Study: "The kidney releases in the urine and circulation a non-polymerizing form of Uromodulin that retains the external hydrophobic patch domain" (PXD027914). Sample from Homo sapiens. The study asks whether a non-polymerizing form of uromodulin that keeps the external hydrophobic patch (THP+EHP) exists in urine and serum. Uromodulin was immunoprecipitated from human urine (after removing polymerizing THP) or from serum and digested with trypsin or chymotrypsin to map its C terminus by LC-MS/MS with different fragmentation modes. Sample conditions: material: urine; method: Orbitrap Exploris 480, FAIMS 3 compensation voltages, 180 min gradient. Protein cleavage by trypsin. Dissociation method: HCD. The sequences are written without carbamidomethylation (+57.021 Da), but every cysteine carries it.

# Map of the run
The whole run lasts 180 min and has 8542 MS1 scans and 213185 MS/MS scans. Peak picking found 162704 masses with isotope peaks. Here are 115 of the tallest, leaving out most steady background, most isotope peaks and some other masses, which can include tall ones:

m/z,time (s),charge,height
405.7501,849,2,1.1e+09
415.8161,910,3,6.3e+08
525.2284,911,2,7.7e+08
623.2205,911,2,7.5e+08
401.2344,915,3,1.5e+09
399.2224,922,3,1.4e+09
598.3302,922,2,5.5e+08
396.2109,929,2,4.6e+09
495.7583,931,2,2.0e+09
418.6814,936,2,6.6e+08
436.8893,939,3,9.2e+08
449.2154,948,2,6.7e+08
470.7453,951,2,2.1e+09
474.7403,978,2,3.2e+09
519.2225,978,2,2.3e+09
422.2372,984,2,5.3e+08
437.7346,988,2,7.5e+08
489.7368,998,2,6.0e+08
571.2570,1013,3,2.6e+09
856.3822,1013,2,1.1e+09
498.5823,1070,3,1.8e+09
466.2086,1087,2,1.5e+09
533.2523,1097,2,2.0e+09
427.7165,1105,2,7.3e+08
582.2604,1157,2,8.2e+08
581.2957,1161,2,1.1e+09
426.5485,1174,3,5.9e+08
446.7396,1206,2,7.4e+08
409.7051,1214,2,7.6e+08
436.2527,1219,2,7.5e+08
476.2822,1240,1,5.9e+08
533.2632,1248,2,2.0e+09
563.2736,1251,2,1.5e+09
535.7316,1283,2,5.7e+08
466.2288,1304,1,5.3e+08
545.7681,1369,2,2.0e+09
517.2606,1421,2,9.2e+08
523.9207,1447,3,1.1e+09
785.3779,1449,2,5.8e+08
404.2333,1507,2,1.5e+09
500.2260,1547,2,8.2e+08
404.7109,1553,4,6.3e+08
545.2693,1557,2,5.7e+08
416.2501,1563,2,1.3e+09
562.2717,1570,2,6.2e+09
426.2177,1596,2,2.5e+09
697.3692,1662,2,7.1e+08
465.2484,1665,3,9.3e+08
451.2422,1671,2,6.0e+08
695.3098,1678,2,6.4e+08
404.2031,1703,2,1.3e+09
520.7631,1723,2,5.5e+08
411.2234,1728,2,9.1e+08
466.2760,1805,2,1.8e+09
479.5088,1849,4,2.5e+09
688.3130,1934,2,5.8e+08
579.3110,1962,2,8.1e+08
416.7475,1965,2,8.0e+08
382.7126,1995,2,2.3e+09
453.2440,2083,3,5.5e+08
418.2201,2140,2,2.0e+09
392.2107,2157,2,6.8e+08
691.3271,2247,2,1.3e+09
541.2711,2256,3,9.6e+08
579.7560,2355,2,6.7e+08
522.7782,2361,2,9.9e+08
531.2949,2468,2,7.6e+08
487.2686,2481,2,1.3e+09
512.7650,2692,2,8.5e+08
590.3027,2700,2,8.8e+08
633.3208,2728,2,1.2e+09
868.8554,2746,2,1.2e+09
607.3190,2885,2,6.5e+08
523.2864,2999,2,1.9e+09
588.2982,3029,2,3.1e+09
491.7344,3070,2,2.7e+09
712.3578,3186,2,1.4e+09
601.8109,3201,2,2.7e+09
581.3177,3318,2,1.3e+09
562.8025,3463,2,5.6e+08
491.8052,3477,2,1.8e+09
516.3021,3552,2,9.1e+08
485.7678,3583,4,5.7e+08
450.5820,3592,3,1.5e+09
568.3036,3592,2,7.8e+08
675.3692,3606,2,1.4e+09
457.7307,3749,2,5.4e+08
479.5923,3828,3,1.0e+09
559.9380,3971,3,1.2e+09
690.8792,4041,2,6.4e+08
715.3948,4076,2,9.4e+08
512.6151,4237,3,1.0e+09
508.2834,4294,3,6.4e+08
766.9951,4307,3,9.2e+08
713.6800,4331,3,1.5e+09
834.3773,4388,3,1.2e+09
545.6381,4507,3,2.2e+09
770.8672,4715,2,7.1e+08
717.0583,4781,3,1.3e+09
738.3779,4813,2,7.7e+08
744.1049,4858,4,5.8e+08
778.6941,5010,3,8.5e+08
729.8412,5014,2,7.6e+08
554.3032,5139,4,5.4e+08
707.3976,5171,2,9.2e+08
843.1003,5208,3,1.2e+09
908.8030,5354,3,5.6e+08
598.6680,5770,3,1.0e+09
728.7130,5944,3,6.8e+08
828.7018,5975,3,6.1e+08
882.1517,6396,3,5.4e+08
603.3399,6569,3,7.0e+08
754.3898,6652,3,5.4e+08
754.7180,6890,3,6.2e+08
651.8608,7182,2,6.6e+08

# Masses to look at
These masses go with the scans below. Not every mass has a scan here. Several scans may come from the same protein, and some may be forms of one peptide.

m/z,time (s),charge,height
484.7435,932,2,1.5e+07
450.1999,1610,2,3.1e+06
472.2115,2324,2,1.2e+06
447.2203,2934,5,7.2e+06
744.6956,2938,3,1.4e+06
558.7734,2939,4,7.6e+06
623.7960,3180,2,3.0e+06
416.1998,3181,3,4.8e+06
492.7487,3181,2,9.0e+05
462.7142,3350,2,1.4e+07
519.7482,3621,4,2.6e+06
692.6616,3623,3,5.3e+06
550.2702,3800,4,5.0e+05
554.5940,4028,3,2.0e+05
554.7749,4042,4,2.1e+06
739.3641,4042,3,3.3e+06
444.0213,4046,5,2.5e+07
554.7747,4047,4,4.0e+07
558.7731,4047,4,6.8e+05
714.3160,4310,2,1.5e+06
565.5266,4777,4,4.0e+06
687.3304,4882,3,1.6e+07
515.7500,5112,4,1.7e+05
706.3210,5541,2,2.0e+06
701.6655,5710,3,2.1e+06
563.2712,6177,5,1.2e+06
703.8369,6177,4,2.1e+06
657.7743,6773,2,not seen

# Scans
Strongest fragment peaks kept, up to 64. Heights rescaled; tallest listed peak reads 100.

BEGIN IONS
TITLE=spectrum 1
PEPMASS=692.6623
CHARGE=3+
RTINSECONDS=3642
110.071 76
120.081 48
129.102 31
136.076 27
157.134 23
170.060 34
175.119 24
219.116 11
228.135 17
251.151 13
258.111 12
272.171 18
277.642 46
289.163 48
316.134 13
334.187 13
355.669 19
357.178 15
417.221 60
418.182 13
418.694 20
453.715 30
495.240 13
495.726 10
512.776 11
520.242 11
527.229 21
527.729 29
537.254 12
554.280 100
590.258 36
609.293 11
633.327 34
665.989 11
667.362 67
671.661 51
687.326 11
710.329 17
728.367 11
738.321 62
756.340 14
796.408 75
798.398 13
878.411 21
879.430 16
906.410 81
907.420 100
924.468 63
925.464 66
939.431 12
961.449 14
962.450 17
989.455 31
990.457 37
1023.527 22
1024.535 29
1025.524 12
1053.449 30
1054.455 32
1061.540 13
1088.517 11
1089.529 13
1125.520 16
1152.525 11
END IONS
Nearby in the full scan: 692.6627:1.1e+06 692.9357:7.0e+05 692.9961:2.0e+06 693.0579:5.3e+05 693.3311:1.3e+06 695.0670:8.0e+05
Ion assignments:
- y1, 175.119
- y3, 289.163
- y4, 417.221
- y5, 554.280
- y5^2+, 277.642
- y6, 667.362
- y6^2+, 334.187
- y7, 796.408
- y8, 924.468
- y9, 1023.527
- b6, 738.321
- b8, 906.410
- b8^2+, 453.715
- b9, 1053.449
- b9^2+, 527.229
- b10, 1152.525
- y5-NH3, 537.254
- b9-CH4SO, 989.455
- b10-CH4SO, 1088.517
- a6, 710.329
- internal VQ, 228.135
- internal LH, 251.151
- internal QE, 258.111
- internal PAM[+15.9949], 316.134
- internal VQE, 357.178
- imm H, 110.071
- imm F, 120.081
- y8 13C, 925.464
- b9-CH4SO 13C, 990.457
- b9 13C, 1054.455
- b10-CH4SO 13C, 1089.529
Possible sequences:
* DGFRDFPAM[+15.9949]VQELHQGGR (99%)
Source protein: Lysosomal alpha-glucosidase (GAA, P10253)

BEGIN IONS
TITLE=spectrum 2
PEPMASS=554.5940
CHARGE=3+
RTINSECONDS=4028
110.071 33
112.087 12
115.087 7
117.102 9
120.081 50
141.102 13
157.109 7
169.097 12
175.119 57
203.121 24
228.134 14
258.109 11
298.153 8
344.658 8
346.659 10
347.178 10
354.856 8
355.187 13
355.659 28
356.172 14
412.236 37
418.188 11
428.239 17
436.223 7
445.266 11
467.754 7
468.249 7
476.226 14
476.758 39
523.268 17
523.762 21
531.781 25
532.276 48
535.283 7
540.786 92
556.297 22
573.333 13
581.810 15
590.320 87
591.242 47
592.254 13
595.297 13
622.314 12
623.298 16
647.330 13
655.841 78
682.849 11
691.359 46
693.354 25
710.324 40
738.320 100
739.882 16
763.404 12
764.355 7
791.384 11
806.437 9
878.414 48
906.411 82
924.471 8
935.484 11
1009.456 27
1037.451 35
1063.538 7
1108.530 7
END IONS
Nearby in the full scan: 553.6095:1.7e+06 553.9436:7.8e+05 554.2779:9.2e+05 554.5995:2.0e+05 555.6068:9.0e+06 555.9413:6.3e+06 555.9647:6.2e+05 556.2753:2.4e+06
Ion assignments:
- y8, 924.471
- b4, 476.226
- b6, 738.320
- b7^2+, 418.188
- b8, 906.411
- b9, 1037.451
- a6, 710.324
- a8, 878.414
- a9, 1009.456
- imm H, 110.071
- imm R-NH3, 112.087
- imm F, 120.081
Possible sequences:
* DGFRDFPAMVQELH (50%)
* anything else (50%)
Source protein: Lysosomal alpha-glucosidase (GAA, P10253), if the peptide is right

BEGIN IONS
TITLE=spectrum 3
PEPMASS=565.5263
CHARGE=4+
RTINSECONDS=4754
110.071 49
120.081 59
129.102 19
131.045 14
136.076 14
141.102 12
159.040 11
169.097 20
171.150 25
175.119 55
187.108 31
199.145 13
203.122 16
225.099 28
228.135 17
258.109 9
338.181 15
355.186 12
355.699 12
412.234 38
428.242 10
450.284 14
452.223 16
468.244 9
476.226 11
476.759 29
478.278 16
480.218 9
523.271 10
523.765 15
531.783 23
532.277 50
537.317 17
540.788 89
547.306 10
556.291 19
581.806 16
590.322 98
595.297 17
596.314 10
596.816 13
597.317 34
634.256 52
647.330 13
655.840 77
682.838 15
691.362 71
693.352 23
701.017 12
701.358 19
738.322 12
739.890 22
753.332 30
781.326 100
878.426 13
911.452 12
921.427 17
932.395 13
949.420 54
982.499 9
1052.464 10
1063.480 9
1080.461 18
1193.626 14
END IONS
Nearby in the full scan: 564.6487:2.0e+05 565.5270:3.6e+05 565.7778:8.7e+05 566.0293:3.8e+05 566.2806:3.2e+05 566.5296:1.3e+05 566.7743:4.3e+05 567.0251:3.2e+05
Ion assignments:
- y1, 175.119
- y6^2+, 355.699
- y7^2+, 412.234
- y8^2+, 476.759
- y9^2+, 540.788
- y10^2+, 590.322
- y11^2+, 655.840
- y12^2+, 691.362
- y13^2+, 739.890
- y18^3+, 701.017
- b1, 159.040
- b5, 634.256
- b6, 781.326
- b8, 949.420
- b9, 1080.461
- y4-NH3, 428.242
- y5-NH3, 556.291
- y6-NH3, 693.352
- y8-NH3^2+, 468.244
- y9-H2O^2+, 531.783
- y9-NH3^2+, 532.277
- y10-NH3^2+, 581.806
- y11-NH3^2+, 647.330
- y12-NH3^2+, 682.838
- b8-NH3, 932.395
- a1, 131.045
- a6, 753.332
- a8, 921.427
- a9, 1052.464
- internal PA-CO, 141.102
- internal PA, 169.097
- internal VQ, 228.135
- internal QE, 258.109
- internal GFRD, 476.226
- imm H, 110.071
- imm F, 120.081
- y18^3+ 13C, 701.358
Possible sequences:
* [+43.0058]-DGFRDFPAMVQELHQGGRR (55%)
* anything else (45%)
Source protein: Lysosomal alpha-glucosidase (GAA, P10253), if the peptide is right

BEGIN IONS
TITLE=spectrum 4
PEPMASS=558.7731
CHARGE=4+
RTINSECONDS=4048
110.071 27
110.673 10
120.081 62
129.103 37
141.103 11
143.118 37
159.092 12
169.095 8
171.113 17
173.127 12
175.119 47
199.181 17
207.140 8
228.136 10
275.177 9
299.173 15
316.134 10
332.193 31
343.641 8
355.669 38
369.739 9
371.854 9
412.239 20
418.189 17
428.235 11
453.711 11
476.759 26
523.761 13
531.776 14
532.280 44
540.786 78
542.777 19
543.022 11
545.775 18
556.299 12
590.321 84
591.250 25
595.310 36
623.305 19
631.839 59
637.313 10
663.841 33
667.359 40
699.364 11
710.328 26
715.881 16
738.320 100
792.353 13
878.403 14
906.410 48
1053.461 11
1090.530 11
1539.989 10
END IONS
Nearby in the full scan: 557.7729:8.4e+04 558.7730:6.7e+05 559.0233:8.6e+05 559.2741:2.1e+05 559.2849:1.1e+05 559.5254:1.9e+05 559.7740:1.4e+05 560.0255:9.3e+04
Against scan 1, this peptide measures about 156.10 Da heavier. The peaks in common include that scan's b6, b8, b8^2+, b9 and y1. Moved by the same mass, divided by the ion's charge: scan 1's y6^2+ to 412.239 (y7^2+ here).
Ion assignments:
- y1, 175.119
- y7^2+, 412.239
- y8^2+, 476.759
- y9^2+, 540.786
- y10^2+, 590.321
- y11^2+, 663.841
- y12^2+, 699.364
- b5, 591.250
- b6, 738.320
- b7^2+, 418.189
- b8, 906.410
- b8^2+, 453.711
- b9, 1053.461
- y4-NH3, 428.235
- y5-NH3, 556.299
- y9-H2O^2+, 531.776
- y9-NH3^2+, 532.280
- y11-CH4SO^2+, 631.839
- y12-CH4SO^2+, 667.359
- a6, 710.328
- parent-CH4SO^4+, 542.777
- internal VQ, 228.136
- internal PAM[+15.9949], 316.134
- imm H, 110.071
- imm F, 120.081
- parent-CH4SO^4+ 13C, 543.022
Possible sequences:
* DGFRDFPAM[+15.9949]VQELHQGGRR (99%)
Source protein: Lysosomal alpha-glucosidase (GAA, P10253)

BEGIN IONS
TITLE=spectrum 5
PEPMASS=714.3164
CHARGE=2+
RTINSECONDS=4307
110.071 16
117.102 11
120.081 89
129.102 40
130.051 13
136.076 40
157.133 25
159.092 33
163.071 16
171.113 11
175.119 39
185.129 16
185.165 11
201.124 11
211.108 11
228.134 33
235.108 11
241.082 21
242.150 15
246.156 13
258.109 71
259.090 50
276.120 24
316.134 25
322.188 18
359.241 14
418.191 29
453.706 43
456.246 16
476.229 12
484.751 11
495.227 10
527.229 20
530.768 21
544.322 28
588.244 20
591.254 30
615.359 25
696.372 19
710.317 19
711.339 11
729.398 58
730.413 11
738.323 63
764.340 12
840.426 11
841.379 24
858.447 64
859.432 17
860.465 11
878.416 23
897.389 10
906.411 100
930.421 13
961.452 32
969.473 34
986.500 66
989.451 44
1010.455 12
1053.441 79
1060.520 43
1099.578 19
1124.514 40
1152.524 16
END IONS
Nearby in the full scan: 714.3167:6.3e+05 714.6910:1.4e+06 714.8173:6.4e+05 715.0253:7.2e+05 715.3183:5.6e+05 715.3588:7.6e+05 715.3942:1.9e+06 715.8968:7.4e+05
Against scan 1, this peptide measures about 648.35 Da lighter. Recurring here: that scan's b6, b8, b8^2+, b9, b9^2+ and b10. Shifted by that mass: scan 1's y8 to 276.120 (y2 here).
Ion assignments:
- y2, 276.120
- b4, 476.229
- b5, 591.254
- b6, 738.323
- b7^2+, 418.191
- b8, 906.411
- b8^2+, 453.706
- b9, 1053.441
- b9^2+, 527.229
- b10, 1152.524
- y1-H2O, 130.051
- y2-H2O, 258.109
- y2-NH3, 259.090
- b9-CH4SO, 989.451
- a8, 878.416
- internal PAM[+15.9949], 316.134
- imm F, 120.081
Possible sequences:
* DGFRDFPAM[+15.9949]VQE (99%)
Source protein: Lysosomal alpha-glucosidase (GAA, P10253)

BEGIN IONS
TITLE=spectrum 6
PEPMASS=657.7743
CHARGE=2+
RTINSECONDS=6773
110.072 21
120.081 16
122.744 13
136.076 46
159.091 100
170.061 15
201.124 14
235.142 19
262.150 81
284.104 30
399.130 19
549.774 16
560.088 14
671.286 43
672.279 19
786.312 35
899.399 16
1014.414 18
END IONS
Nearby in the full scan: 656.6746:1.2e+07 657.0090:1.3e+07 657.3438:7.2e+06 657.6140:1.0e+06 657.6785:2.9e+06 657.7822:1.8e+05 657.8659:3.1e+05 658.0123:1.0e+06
Ion assignments:
- y2, 262.150
- y5, 671.286
- y6, 786.312
- y7, 899.399
- y8, 1014.414
- b2-NH3, 284.104
- b3-NH3, 399.130
- imm Y, 136.076
- imm W, 159.091
Possible sequences:
* WNDLDYMDSR (99%)
Source protein: Lysosomal alpha-glucosidase (GAA, P10253)

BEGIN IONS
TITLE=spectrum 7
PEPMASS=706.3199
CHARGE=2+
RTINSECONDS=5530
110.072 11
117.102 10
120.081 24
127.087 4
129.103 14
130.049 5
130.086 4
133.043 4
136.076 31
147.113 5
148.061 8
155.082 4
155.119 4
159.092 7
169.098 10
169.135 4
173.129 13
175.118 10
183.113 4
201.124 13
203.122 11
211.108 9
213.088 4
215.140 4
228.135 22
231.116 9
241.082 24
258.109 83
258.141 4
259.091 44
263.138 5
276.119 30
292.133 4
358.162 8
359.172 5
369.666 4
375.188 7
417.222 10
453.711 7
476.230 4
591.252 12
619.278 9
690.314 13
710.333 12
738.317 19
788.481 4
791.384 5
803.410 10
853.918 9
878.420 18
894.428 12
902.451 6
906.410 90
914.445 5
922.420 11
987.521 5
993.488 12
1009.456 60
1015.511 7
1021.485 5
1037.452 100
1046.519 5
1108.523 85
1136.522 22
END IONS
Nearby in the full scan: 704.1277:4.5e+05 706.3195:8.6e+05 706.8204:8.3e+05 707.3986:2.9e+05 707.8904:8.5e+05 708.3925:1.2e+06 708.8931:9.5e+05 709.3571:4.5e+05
Compared with scan 5, the neutral mass is about 15.99 Da lighter. Recurring here: scan 5's b4, b5, b6, b8, b8^2+ and y2. Shifted by that mass: that scan's b9 to 1037.452, b10 to 1136.522.
Ion assignments:
- y1, 148.061
- y2, 276.119
- y3, 375.188
- b4, 476.230
- b5, 591.252
- b6, 738.317
- b6^2+, 369.666
- b8, 906.410
- b8^2+, 453.711
- b9, 1037.452
- b10, 1136.522
- y1-H2O, 130.049
- y2-H2O, 258.109
- y2-NH3, 259.091
- y3-NH3, 358.162
- a3, 292.133
- a8, 878.420
- a9, 1009.456
- a10, 1108.523
- internal PA, 169.098
- internal MV-CO, 203.122
- internal VQ, 228.135
- internal MV, 231.116
- imm F, 120.081
Possible sequences:
* DGFRDFPAMVQE (99%)
Source protein: Lysosomal alpha-glucosidase (GAA, P10253)

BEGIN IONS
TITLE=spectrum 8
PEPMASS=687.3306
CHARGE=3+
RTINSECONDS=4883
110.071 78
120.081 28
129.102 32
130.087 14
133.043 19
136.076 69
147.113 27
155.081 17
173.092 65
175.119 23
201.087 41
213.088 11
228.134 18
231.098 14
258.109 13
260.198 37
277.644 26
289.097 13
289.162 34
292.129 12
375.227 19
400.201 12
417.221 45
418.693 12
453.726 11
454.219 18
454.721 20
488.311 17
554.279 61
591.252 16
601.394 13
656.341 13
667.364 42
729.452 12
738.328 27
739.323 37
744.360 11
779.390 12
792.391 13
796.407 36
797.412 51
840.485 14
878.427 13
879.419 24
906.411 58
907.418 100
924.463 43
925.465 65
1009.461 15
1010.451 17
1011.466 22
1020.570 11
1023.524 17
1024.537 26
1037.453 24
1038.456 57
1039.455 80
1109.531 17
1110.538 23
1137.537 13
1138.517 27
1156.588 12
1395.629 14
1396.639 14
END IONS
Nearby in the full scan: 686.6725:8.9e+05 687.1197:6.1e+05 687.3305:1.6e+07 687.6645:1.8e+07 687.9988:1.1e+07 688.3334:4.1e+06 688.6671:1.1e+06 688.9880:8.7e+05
Compared with scan 1, this peptide measures about 16.00 Da lighter. Recurring here: scan 1's y3, y4, y5, y5^2+, y6, y7, y8 and y9. Moved by the same mass: scan 1's b9 to 1037.453.
Ion assignments:
- y1, 175.119
- y3, 289.162
- y4, 417.221
- y5, 554.279
- y5^2+, 277.644
- y6, 667.364
- y7, 796.407
- y8, 924.463
- y9, 1023.524
- b5, 591.252
- b6, 738.328
- b8, 906.411
- b9, 1037.453
- y8-H2O^2+, 453.726
- y8-NH3^2+, 454.219
- a3, 292.129
- a9, 1009.461
- imm H, 110.071
- imm F, 120.081
- y8-NH3^2+ 13C, 454.721
Possible sequences:
* DGFRDFPAMVQELHQGGR (99%)
Source protein: Lysosomal alpha-glucosidase (GAA, P10253)

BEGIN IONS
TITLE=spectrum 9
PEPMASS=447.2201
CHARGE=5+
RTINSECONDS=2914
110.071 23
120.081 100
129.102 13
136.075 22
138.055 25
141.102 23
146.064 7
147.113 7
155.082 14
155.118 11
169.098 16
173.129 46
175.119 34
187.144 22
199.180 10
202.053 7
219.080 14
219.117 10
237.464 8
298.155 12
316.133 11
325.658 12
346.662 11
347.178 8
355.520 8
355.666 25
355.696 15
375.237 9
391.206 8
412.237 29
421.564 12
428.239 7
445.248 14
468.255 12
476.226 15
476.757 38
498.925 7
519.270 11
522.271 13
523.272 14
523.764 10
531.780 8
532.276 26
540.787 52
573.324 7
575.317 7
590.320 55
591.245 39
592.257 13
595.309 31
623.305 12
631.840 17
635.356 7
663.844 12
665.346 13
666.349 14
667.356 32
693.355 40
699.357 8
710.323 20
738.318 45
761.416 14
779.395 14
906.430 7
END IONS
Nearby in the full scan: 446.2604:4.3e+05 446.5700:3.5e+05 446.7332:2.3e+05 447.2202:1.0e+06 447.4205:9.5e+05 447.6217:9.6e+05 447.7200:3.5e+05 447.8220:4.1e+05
The same neutral mass as scan 4, in a different charge state, but 19 min earlier. Recurring here: that scan's b6, y1, y7^2+, y8^2+, y9^2+, y10^2+, y11^2+ and y12^2+.
Ion assignments:
- y1, 175.119
- y5, 573.324
- y6^2+, 355.696
- y6^3+, 237.464
- y7^2+, 412.237
- y8^2+, 476.757
- y9^2+, 540.787
- y10^2+, 590.320
- y11^2+, 663.844
- y12^2+, 699.357
- y13^3+, 498.925
- b4, 476.226
- b5, 591.245
- b6, 738.318
- y4-NH3, 428.239
- y6-NH3, 693.355
- y6-NH3^2+, 347.178
- y9-H2O^2+, 531.780
- y9-NH3^2+, 532.276
- y11-CH4SO^2+, 631.840
- y12-CH4SO^2+, 667.356
- a6, 710.323
- internal PA-CO, 141.102
- internal PA, 169.098
- internal AM[+15.9949], 219.080
- internal PAM[+15.9949], 316.133
- imm H, 110.071
- imm F, 120.081
Possible sequences:
* DGFRDFPAM[+15.9949]VQELHQGGRR (99%)
Source protein: Lysosomal alpha-glucosidase (GAA, P10253)

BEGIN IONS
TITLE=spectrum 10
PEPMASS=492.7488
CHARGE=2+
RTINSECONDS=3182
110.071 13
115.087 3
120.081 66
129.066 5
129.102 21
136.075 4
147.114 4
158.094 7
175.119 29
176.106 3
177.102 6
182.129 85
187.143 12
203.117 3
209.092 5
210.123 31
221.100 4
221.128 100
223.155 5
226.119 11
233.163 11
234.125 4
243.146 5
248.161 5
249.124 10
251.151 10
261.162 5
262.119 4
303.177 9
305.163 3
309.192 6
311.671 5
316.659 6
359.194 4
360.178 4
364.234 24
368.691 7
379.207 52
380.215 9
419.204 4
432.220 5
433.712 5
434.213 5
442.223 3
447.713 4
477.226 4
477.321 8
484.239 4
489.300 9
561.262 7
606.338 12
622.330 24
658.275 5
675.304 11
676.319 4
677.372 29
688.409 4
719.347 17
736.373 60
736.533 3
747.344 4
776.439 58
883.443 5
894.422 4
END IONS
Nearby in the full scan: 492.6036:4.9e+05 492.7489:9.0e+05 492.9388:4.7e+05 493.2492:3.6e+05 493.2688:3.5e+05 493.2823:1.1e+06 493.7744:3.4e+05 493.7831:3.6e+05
Ion assignments:
- y1, 175.119
- y3, 379.207
- y5, 622.330
- y5^2+, 311.671
- y6, 736.373
- y6^2+, 368.691
- y7, 883.443
- y7^2+, 442.223
- b2, 249.124
- y1-NH3, 158.094
- y2-NH3, 305.163
- y6-NH3, 719.347
- y6-NH3^2+, 360.178
- y7-NH3^2+, 433.712
- a2, 221.128
- parent-NH3^2+, 484.239
- internal FN-CO, 234.125
- internal NK, 243.146
- internal FN, 262.119
- imm F, 120.081
- y7-NH3^2+ 13C, 434.213
Possible sequences:
* TFNKDGFR (98%)
Source protein: Lysosomal alpha-glucosidase (GAA, P10253)

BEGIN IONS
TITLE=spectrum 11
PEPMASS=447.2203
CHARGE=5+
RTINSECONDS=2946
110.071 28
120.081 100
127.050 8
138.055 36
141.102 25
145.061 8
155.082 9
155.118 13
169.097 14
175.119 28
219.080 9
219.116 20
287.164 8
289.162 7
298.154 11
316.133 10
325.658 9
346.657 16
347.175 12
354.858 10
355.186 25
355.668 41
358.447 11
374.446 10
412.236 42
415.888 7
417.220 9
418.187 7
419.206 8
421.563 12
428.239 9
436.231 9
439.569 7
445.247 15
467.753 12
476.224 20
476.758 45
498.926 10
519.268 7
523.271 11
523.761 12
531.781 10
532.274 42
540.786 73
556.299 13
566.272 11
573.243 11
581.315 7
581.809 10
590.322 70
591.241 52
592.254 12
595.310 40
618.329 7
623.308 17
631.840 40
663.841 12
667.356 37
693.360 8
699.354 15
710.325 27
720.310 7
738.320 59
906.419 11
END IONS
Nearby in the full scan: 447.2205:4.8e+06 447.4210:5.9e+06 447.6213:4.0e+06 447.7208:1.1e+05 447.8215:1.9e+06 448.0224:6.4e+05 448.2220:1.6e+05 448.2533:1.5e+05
Same precursor as scan 9. Shared peaks include that scan's y1, y7^2+, y8^2+, y9^2+, y10^2+, y11^2+, y12^2+ and y13^3+.
Ion assignments:
- y1, 175.119
- y5^2+, 287.164
- y7^2+, 412.236
- y8^2+, 476.758
- y9^2+, 540.786
- y10^2+, 590.322
- y11^2+, 663.841
- y12^2+, 699.354
- y13^3+, 498.926
- b4, 476.224
- b6, 738.320
- b7^2+, 418.187
- b8, 906.419
- y4-NH3, 428.239
- y5-NH3, 556.299
- y6-NH3, 693.360
- y6-NH3^2+, 347.175
- y8-H2O^2+, 467.753
- y9-H2O^2+, 531.781
- y9-NH3^2+, 532.274
- y10-H2O^2+, 581.315
- y10-NH3^2+, 581.809
- y11-CH4SO^2+, 631.840
- y12-CH4SO^2+, 667.356
- b5-H2O, 573.243
- b6-H2O, 720.310
- a2, 145.061
- a6, 710.325
- internal PA-CO, 141.102
- internal PA, 169.097
- internal AM[+15.9949], 219.080
- internal PAM[+15.9949], 316.133
- internal FRD, 419.206
- internal LHQG, 436.231
- internal FRDF, 566.272
- imm H, 110.071
- imm F, 120.081
Possible sequences:
* DGFRDFPAM[+15.9949]VQELHQGGRR (99%)
Source protein: Lysosomal alpha-glucosidase (GAA, P10253)

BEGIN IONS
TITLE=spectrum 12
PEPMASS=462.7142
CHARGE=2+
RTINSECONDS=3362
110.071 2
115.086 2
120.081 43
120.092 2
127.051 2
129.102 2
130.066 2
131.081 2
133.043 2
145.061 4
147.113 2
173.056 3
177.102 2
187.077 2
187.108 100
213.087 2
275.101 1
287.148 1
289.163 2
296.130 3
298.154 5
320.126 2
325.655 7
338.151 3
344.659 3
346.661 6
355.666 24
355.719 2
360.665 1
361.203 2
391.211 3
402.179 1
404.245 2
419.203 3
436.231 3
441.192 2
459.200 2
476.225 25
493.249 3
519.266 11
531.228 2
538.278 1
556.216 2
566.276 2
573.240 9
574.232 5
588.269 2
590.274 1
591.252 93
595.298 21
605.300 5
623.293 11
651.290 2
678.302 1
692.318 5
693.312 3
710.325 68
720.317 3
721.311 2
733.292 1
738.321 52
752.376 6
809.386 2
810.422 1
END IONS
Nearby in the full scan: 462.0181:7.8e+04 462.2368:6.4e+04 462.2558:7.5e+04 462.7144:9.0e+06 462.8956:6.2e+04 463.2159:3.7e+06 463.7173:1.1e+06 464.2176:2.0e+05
Against scan 7, this peptide measures about 487.21 Da lighter. Shared peaks include that scan's b4, b5 and b6.
Ion assignments:
- y2, 187.108
- y5, 605.300
- y6, 752.376
- y7, 809.386
- b2, 173.056
- b3, 320.126
- b4, 476.225
- b5, 591.252
- b5^2+, 296.130
- b6, 738.321
- b4-NH3, 459.200
- b5-H2O, 573.240
- b5-NH3, 574.232
- b6-H2O, 720.317
- a2, 145.061
- a6, 710.325
- internal FRD, 419.203
- internal FRDF, 566.276
- imm F, 120.081
Possible sequences:
* DGFRDFPA (99%)
Source protein: Lysosomal alpha-glucosidase (GAA, P10253)

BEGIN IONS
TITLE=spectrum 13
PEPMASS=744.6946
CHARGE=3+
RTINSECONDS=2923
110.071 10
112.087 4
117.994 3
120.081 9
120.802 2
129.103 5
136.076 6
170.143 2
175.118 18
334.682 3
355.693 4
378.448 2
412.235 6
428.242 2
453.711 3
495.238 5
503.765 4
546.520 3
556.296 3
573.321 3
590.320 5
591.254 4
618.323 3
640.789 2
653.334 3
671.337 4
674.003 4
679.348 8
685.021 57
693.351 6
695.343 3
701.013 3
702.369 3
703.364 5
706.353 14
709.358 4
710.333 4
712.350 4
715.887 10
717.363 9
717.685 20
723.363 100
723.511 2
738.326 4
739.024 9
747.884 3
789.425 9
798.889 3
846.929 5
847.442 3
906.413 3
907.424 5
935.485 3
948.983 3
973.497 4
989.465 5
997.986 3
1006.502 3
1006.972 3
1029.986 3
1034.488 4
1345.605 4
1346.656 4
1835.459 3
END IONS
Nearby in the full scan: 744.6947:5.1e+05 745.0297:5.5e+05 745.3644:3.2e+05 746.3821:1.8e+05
The same neutral mass as scan 4, in a different charge state, but 19 min earlier. The peaks in common include that scan's b5, b6, b8, b8^2+, y1, y7^2+ and y10^2+.
Ion assignments:
- y1, 175.118
- y5, 573.321
- y6^2+, 355.693
- y7^2+, 412.235
- y10^2+, 590.320
- y13^2+, 747.884
- y18^3+, 706.353
- b5, 591.254
- b6, 738.326
- b8, 906.413
- b8^2+, 453.711
- b11^2+, 640.789
- y5-NH3, 556.296
- y6-NH3, 693.351
- y8-NH3, 935.485
- y13-CH4SO^2+, 715.887
- parent-CH4SO^3+, 723.363
- parent-NH3^3+, 739.024
- imm H, 110.071
- imm R-NH3, 112.087
- imm F, 120.081
Possible sequences:
* DGFRDFPAM[+15.9949]VQELHQGGRR (99%)
Source protein: Lysosomal alpha-glucosidase (GAA, P10253)

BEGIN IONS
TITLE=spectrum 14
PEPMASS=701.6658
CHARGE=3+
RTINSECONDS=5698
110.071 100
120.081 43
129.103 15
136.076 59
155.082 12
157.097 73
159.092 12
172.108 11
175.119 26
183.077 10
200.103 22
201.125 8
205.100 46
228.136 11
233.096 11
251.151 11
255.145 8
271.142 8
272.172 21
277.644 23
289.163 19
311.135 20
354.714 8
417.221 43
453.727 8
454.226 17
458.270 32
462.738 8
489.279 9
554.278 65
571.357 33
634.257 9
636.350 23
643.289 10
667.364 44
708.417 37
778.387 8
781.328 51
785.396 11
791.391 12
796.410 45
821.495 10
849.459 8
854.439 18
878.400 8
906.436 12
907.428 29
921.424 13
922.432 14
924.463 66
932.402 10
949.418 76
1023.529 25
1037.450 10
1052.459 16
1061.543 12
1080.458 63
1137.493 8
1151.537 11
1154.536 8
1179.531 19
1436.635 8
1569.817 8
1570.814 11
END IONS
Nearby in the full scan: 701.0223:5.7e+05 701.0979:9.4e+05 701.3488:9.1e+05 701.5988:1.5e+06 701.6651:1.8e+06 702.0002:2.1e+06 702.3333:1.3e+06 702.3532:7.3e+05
Against scan 8, the neutral mass is about 43.01 Da heavier. Recurring here: that scan's y3, y4, y5, y5^2+, y6, y7, y8 and y9. Moved by the same mass: scan 8's b5 to 634.257, b6 to 781.328, b8 to 949.418, b9 to 1080.458.
Ion assignments:
- y1, 175.119
- y3, 289.163
- y4, 417.221
- y5, 554.278
- y5^2+, 277.644
- y6, 667.364
- y7, 796.410
- y8, 924.463
- y8^2+, 462.738
- y9, 1023.529
- b5, 634.257
- b6, 781.328
- b8, 949.418
- b9, 1080.458
- b10, 1179.531
- b12, 1436.635
- y7-H2O, 778.387
- y8-NH3, 907.428
- y8-H2O^2+, 453.727
- y8-NH3^2+, 454.226
- b8-NH3, 932.402
- a8, 921.424
- a9, 1052.459
- a10, 1151.537
- internal VQ, 228.136
- internal LH, 251.151
- imm H, 110.071
- imm F, 120.081
- a8 13C, 922.432
Possible sequences:
* [+43.0058]-DGFRDFPAMVQELHQGGR (55%)
* anything else (45%)
Source protein: Lysosomal alpha-glucosidase (GAA, P10253), if the peptide is right

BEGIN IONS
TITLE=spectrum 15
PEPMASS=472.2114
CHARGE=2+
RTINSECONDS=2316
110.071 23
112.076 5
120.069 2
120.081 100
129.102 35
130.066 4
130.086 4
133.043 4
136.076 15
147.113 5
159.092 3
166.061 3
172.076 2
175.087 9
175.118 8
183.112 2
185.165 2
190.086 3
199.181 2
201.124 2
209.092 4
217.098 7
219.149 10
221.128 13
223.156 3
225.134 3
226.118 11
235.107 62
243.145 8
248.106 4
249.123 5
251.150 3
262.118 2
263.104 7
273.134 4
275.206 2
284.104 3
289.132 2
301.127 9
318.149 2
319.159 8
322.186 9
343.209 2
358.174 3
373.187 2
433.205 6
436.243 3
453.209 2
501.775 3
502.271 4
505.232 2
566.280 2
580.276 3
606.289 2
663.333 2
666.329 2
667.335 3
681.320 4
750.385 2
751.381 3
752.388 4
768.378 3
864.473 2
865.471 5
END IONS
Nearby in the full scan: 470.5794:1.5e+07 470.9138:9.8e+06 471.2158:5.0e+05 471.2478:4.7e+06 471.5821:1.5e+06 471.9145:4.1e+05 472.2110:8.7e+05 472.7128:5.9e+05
Ion assignments:
- y3, 319.159
- y4, 433.205
- y5, 580.276
- y6, 681.320
- b2, 263.104
- a2, 235.107
- internal NKD, 358.174
- imm F, 120.081
Possible sequences:
* DFTFNKDG (50%)
* anything else (50%)
Source protein: Lysosomal alpha-glucosidase (GAA, P10253), if the peptide is right

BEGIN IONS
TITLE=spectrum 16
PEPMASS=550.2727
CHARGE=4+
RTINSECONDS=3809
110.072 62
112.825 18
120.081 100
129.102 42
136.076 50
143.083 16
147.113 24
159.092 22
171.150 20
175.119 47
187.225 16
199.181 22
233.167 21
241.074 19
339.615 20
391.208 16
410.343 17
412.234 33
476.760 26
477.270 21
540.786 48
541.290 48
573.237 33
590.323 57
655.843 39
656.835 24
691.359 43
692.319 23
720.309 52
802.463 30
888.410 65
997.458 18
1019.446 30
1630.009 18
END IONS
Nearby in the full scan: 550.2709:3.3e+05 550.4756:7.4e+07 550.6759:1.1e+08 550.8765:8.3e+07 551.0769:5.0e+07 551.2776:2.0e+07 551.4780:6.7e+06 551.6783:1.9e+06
Ion assignments:
- y1, 175.119
- y7^2+, 412.234
- y8^2+, 476.760
- y9^2+, 540.786
- y10^2+, 590.323
- y11^2+, 655.843
- y12^2+, 691.359
- b5, 573.237
- b6, 720.309
- b8, 888.410
- b9, 1019.446
- a6, 692.319
- imm H, 110.072
- imm F, 120.081
- y9^2+ 13C, 541.290
Possible sequences:
* D[-18.0106]GFRDFPAMVQELHQGGRR (45%)
* DGFRD[-18.0106]FPAMVQELHQGGRR (45%)
* anything else (10%)
Localization is not certain.
Source protein: Lysosomal alpha-glucosidase (GAA, P10253)

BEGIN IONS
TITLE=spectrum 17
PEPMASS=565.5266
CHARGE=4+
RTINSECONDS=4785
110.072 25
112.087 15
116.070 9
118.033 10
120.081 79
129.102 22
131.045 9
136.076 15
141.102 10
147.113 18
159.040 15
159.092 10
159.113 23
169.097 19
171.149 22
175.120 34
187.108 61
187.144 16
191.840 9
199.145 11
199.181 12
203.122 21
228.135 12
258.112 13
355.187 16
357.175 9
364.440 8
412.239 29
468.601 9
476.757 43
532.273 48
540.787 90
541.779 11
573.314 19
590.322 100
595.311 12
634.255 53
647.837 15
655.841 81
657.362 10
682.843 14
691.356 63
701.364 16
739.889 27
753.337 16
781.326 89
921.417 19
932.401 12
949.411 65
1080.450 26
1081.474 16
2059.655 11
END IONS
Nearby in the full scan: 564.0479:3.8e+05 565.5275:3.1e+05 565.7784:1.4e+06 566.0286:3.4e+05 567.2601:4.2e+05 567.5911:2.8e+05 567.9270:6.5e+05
Compared with scan 11, the neutral mass is about 27.01 Da heavier. Recurring here: that scan's y1, y7^2+, y8^2+, y9^2+ and y10^2+.
Ion assignments:
- y1, 175.120
- y5, 573.314
- y7^2+, 412.239
- y8^2+, 476.757
- y9^2+, 540.787
- y10^2+, 590.322
- y11^2+, 655.841
- y12^2+, 691.356
- y13^2+, 739.889
- b1, 159.040
- b5, 634.255
- b6, 781.326
- b8, 949.411
- b9, 1080.450
- y9-NH3^2+, 532.273
- y12-NH3^2+, 682.843
- b8-NH3, 932.401
- a1, 131.045
- a6, 753.337
- a8, 921.417
- internal PA-CO, 141.102
- internal PA, 169.097
- internal VQ, 228.135
- internal VQE, 357.175
- imm H, 110.072
- imm R-NH3, 112.087
- imm F, 120.081
Possible sequences:
* [+43.0058]-DGFRDFPAMVQELHQGGRR (75%)
* anything else (25%)
Source protein: Lysosomal alpha-glucosidase (GAA, P10253), if the peptide is right

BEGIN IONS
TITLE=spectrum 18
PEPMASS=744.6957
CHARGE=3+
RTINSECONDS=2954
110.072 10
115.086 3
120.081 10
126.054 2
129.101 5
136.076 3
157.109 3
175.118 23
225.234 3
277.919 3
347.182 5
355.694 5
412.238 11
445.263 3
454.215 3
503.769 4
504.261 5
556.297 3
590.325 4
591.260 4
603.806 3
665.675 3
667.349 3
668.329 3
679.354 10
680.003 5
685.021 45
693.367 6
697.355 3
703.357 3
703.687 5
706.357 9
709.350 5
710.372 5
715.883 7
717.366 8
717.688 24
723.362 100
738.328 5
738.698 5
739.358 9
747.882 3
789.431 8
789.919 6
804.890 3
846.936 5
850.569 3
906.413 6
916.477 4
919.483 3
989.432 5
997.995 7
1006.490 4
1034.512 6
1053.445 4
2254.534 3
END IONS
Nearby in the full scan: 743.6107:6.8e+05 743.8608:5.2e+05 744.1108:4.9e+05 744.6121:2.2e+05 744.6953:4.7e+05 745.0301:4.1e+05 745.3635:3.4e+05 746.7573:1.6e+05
The same neutral mass as scan 11, in a different charge state and at about the same time. The peaks in common include that scan's b6, b8, y1, y7^2+ and y10^2+.
Ion assignments:
- y1, 175.118
- y4, 445.263
- y6, 710.372
- y6^2+, 355.694
- y7^2+, 412.238
- y10^2+, 590.325
- y13^2+, 747.882
- y18^3+, 706.357
- b5, 591.260
- b6, 738.328
- b8, 906.413
- b9, 1053.445
- y1-H2O, 157.109
- y5-NH3, 556.297
- y6-NH3, 693.367
- y6-NH3^2+, 347.182
- y13-CH4SO^2+, 715.883
- y13-NH3^2+, 739.358
- parent-CH4SO^3+, 723.362
- parent-H2O^3+, 738.698
- imm H, 110.072
- imm F, 120.081
Possible sequences:
* DGFRDFPAM[+15.9949]VQELHQGGRR (90%)
Source protein: Lysosomal alpha-glucosidase (GAA, P10253)

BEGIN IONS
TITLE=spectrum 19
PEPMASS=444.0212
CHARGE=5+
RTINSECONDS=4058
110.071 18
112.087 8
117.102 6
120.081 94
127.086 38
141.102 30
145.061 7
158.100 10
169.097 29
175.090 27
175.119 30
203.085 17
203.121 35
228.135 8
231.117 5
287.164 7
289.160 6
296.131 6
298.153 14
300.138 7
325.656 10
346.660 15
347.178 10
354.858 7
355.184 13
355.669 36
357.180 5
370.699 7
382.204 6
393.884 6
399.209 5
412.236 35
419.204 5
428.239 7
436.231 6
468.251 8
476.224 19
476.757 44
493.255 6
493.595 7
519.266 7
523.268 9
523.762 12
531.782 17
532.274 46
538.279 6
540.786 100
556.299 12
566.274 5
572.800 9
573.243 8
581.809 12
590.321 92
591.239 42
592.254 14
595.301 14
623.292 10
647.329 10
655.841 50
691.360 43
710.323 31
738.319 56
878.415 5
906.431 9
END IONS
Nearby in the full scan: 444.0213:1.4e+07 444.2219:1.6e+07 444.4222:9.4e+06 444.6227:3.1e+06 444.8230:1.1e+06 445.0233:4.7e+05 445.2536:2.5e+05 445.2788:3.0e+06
Compared with scan 13, the neutral mass is about 15.99 Da lighter. Shared peaks include that scan's b6, y1, y7^2+ and y10^2+.
Ion assignments:
- y1, 175.119
- y5^2+, 287.164
- y7^2+, 412.236
- y8^2+, 476.757
- y9^2+, 540.786
- y10^2+, 590.321
- y10^3+, 393.884
- y11^2+, 655.841
- y12^2+, 691.360
- y13^3+, 493.595
- b4, 476.224
- b5^2+, 296.131
- b6, 738.319
- y4-NH3, 428.239
- y5-NH3, 556.299
- y6-NH3^2+, 347.178
- y9-H2O^2+, 531.782
- y9-NH3^2+, 532.274
- y10-NH3^2+, 581.809
- y11-NH3^2+, 647.329
- b5-H2O, 573.243
- a2, 145.061
- a6, 710.323
- internal PA-CO, 141.102
- internal PA, 169.097
- internal AM-CO, 175.090
- internal AM, 203.085
- internal MV-CO, 203.121
- internal VQ, 228.135
- internal MV, 231.117
- internal PAM, 300.138
- internal PAMV, 399.209
- internal FRD, 419.204
- internal LHQG, 436.231
- internal FRDF, 566.274
- imm H, 110.071
- imm R-NH3, 112.087
- imm F, 120.081
Possible sequences:
* DGFRDFPAMVQELHQGGRR (99%)
Source protein: Lysosomal alpha-glucosidase (GAA, P10253)

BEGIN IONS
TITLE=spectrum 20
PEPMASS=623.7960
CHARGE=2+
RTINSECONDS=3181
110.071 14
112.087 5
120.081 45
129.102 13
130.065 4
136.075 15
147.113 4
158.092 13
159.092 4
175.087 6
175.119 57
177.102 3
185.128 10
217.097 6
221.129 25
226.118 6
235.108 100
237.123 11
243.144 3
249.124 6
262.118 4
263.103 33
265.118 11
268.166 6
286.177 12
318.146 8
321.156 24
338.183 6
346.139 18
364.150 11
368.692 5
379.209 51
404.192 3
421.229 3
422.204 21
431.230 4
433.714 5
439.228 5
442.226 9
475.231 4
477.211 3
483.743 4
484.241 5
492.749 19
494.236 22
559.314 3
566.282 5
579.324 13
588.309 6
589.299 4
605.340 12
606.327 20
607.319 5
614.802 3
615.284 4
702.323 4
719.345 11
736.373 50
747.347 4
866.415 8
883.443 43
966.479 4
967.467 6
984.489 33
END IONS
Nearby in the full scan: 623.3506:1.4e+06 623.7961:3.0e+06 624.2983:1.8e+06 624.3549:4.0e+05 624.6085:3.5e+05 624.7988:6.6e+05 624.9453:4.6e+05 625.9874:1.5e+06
Against scan 10, this peptide measures about 262.09 Da heavier. The two peak together, so the shorter may have broken off the longer in the ion source. The peaks in common include that scan's y1, y3, y6, y6^2+, y7 and y7^2+.
Ion assignments:
- y1, 175.119
- y3, 379.209
- y4, 494.236
- y6, 736.373
- y6^2+, 368.692
- y7, 883.443
- y7^2+, 442.226
- y8, 984.489
- y8^2+, 492.749
- y9^2+, 566.282
- b2, 263.103
- b3, 364.150
- y1-NH3, 158.092
- y4-NH3, 477.211
- y6-NH3, 719.345
- y7-NH3, 866.415
- y7-NH3^2+, 433.714
- y8-H2O, 966.479
- y8-NH3, 967.467
- y8-H2O^2+, 483.743
- b3-H2O, 346.139
- a2, 235.108
- parent-NH3^2+, 615.284
- internal FT-CO, 221.129
- internal NK, 243.144
- internal FT, 249.124
- internal FN, 262.118
- imm R-NH3, 112.087
- imm F, 120.081
Possible sequences:
* DFTFNKDGFR (99%)
Source protein: Lysosomal alpha-glucosidase (GAA, P10253)

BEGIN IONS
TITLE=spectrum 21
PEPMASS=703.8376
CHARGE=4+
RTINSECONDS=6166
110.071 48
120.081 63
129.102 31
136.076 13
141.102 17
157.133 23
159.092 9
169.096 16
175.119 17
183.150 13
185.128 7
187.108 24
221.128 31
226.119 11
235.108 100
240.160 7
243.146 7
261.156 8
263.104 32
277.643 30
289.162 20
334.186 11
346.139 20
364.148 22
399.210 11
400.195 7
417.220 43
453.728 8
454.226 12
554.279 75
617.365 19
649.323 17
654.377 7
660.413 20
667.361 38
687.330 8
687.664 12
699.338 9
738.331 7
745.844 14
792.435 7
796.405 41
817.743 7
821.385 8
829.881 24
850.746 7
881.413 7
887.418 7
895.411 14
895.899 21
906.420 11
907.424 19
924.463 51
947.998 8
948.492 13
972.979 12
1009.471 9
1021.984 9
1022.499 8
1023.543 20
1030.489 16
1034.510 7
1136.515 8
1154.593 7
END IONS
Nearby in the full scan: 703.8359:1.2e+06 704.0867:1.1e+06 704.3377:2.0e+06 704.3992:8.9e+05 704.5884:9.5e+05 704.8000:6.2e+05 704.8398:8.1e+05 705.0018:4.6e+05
Against scan 8, the neutral mass is about 752.35 Da heavier. Recurring here: scan 8's y3, y4, y5, y5^2+, y6, y7, y8 and y9.
Ion assignments:
- y1, 175.119
- y3, 289.162
- y4, 417.220
- y5, 554.279
- y5^2+, 277.643
- y6, 667.361
- y6^2+, 334.186
- y7, 796.405
- y8, 924.463
- y9, 1023.543
- y17^2+, 972.979
- y18^2+, 1030.489
- y18^3+, 687.330
- y22^3+, 850.746
- b2, 263.104
- b3, 364.148
- b12^2+, 745.844
- b14^2+, 829.881
- b15^2+, 895.411
- y4-H2O, 399.210
- y4-NH3, 400.195
- y8-NH3, 907.424
- y8-H2O^2+, 453.728
- y8-NH3^2+, 454.226
- y18-NH3^2+, 1021.984
- b3-H2O, 346.139
- a2, 235.108
- parent-H2O^4+, 699.338
- internal PA-CO, 141.102
- internal PA, 169.096
- internal NK, 243.146
- imm H, 110.071
- imm F, 120.081
- y18^3+ 13C, 687.664
Possible sequences:
* DFTFNKDGFRDFPAMVQELHQGGR (99%)
Source protein: Lysosomal alpha-glucosidase (GAA, P10253)

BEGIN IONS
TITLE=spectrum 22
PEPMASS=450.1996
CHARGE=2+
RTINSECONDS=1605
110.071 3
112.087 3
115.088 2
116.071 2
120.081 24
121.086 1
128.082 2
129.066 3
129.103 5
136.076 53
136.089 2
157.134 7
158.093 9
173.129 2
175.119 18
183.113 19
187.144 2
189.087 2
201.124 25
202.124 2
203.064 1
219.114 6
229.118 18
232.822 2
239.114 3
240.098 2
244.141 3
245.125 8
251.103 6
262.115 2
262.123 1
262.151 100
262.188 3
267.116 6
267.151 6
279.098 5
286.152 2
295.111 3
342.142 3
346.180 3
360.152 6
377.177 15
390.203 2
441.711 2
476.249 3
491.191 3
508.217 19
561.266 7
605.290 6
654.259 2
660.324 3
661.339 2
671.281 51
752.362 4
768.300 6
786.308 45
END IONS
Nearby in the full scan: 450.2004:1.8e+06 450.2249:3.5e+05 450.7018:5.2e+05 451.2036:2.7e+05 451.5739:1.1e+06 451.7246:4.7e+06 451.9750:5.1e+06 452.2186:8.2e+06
Relative to scan 6, the neutral mass is about 415.15 Da lighter. The peaks in common include that scan's y2, y5 and y6.
Ion assignments:
- y1, 175.119
- y2, 262.151
- y3, 377.177
- y4, 508.217
- y5, 671.281
- y6, 786.308
- b2, 229.118
- y1-NH3, 158.093
- y2-H2O, 244.141
- y2-NH3, 245.125
- y3-NH3, 360.152
- y4-NH3, 491.191
- y5-NH3, 654.259
- y6-H2O, 768.300
- a2, 201.124
- internal DY-CO, 251.103
- internal YM-CO, 267.116
- internal DY, 279.098
- internal YM, 295.111
- imm R-NH3, 112.087
- imm Y, 136.076
- a2 13C, 202.124
Possible sequences:
* LDYMDSR (99%)
Source protein: Lysosomal alpha-glucosidase (GAA, P10253)

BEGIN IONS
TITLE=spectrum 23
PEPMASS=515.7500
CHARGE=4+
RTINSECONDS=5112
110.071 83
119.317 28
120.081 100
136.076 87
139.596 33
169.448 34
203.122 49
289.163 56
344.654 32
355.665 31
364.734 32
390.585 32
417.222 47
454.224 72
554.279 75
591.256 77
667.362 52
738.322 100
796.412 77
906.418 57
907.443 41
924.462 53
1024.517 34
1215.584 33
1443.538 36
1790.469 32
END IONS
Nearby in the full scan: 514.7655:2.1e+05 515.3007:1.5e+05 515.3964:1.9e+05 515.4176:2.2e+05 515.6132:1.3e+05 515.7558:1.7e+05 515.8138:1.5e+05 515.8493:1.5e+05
Same neutral mass as scan 8, at another charge, but 4 min later. The peaks in common include scan 8's b6, b8, y3, y4, y5, y6, y7 and y8.
Ion assignments:
- y3, 289.163
- y4, 417.222
- y5, 554.279
- y6, 667.362
- y7, 796.412
- y8, 924.462
- b5, 591.256
- b6, 738.322
- b8, 906.418
- y8-NH3, 907.443
- y8-NH3^2+, 454.224
- imm H, 110.071
- imm F, 120.081
Possible sequences:
* DGFRDFPAMVQELHQGGR (99%)
Source protein: Lysosomal alpha-glucosidase (GAA, P10253)

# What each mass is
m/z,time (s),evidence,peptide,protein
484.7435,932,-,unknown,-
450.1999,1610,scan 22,LDYMDSR,GAA
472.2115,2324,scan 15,DFTFNKDG (uncertain),"GAA, if the peptide is right"
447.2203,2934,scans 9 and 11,DGFRDFPAM[+15.9949]VQELHQGGRR,GAA
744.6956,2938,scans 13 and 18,DGFRDFPAM[+15.9949]VQELHQGGRR,GAA
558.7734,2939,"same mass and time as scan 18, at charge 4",DGFRDFPAM[+15.9949]VQELHQGGRR,GAA
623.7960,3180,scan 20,DFTFNKDGFR,GAA
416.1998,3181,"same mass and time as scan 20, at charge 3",DFTFNKDGFR,GAA
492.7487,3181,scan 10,TFNKDGFR,GAA
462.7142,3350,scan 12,DGFRDFPA,GAA
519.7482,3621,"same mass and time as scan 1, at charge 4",DGFRDFPAM[+15.9949]VQELHQGGR,GAA
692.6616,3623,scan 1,DGFRDFPAM[+15.9949]VQELHQGGR,GAA
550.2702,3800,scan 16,D[-18.0106]GFRDFPAMVQELHQGGRR (site uncertain),GAA
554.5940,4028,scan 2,DGFRDFPAMVQELH (uncertain),"GAA, if the peptide is right"
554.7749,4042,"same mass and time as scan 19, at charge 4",DGFRDFPAMVQELHQGGRR,GAA
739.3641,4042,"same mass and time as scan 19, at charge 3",DGFRDFPAMVQELHQGGRR,GAA
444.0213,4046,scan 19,DGFRDFPAMVQELHQGGRR,GAA
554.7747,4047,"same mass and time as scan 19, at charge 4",DGFRDFPAMVQELHQGGRR,GAA
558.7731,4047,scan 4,DGFRDFPAM[+15.9949]VQELHQGGRR,GAA
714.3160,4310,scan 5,DGFRDFPAM[+15.9949]VQE,GAA
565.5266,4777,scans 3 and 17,[+43.0058]-DGFRDFPAMVQELHQGGRR (uncertain),"GAA, if the peptide is right"
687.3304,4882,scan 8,DGFRDFPAMVQELHQGGR,GAA
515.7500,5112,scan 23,DGFRDFPAMVQELHQGGR,GAA
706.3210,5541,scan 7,DGFRDFPAMVQE,GAA
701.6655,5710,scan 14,[+43.0058]-DGFRDFPAMVQELHQGGR (uncertain),"GAA, if the peptide is right"
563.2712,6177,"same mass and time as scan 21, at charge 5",DFTFNKDGFRDFPAMVQELHQGGR,GAA
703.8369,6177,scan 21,DFTFNKDGFRDFPAMVQELHQGGR,GAA
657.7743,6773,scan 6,WNDLDYMDSR,GAA

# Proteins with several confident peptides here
- Scans 1, 4, 5, 6, 7, 8, 9, 10, 11, 12, 13, 16, 18, 19, 20, 21, 22 and 23: 9 peptides of Lysosomal alpha-glucosidase (GAA, P10253). These scans cover residues 402-411 and 413-437 of its 952 residues. Scans 2, 3, 14, 15 and 17 may belong here too.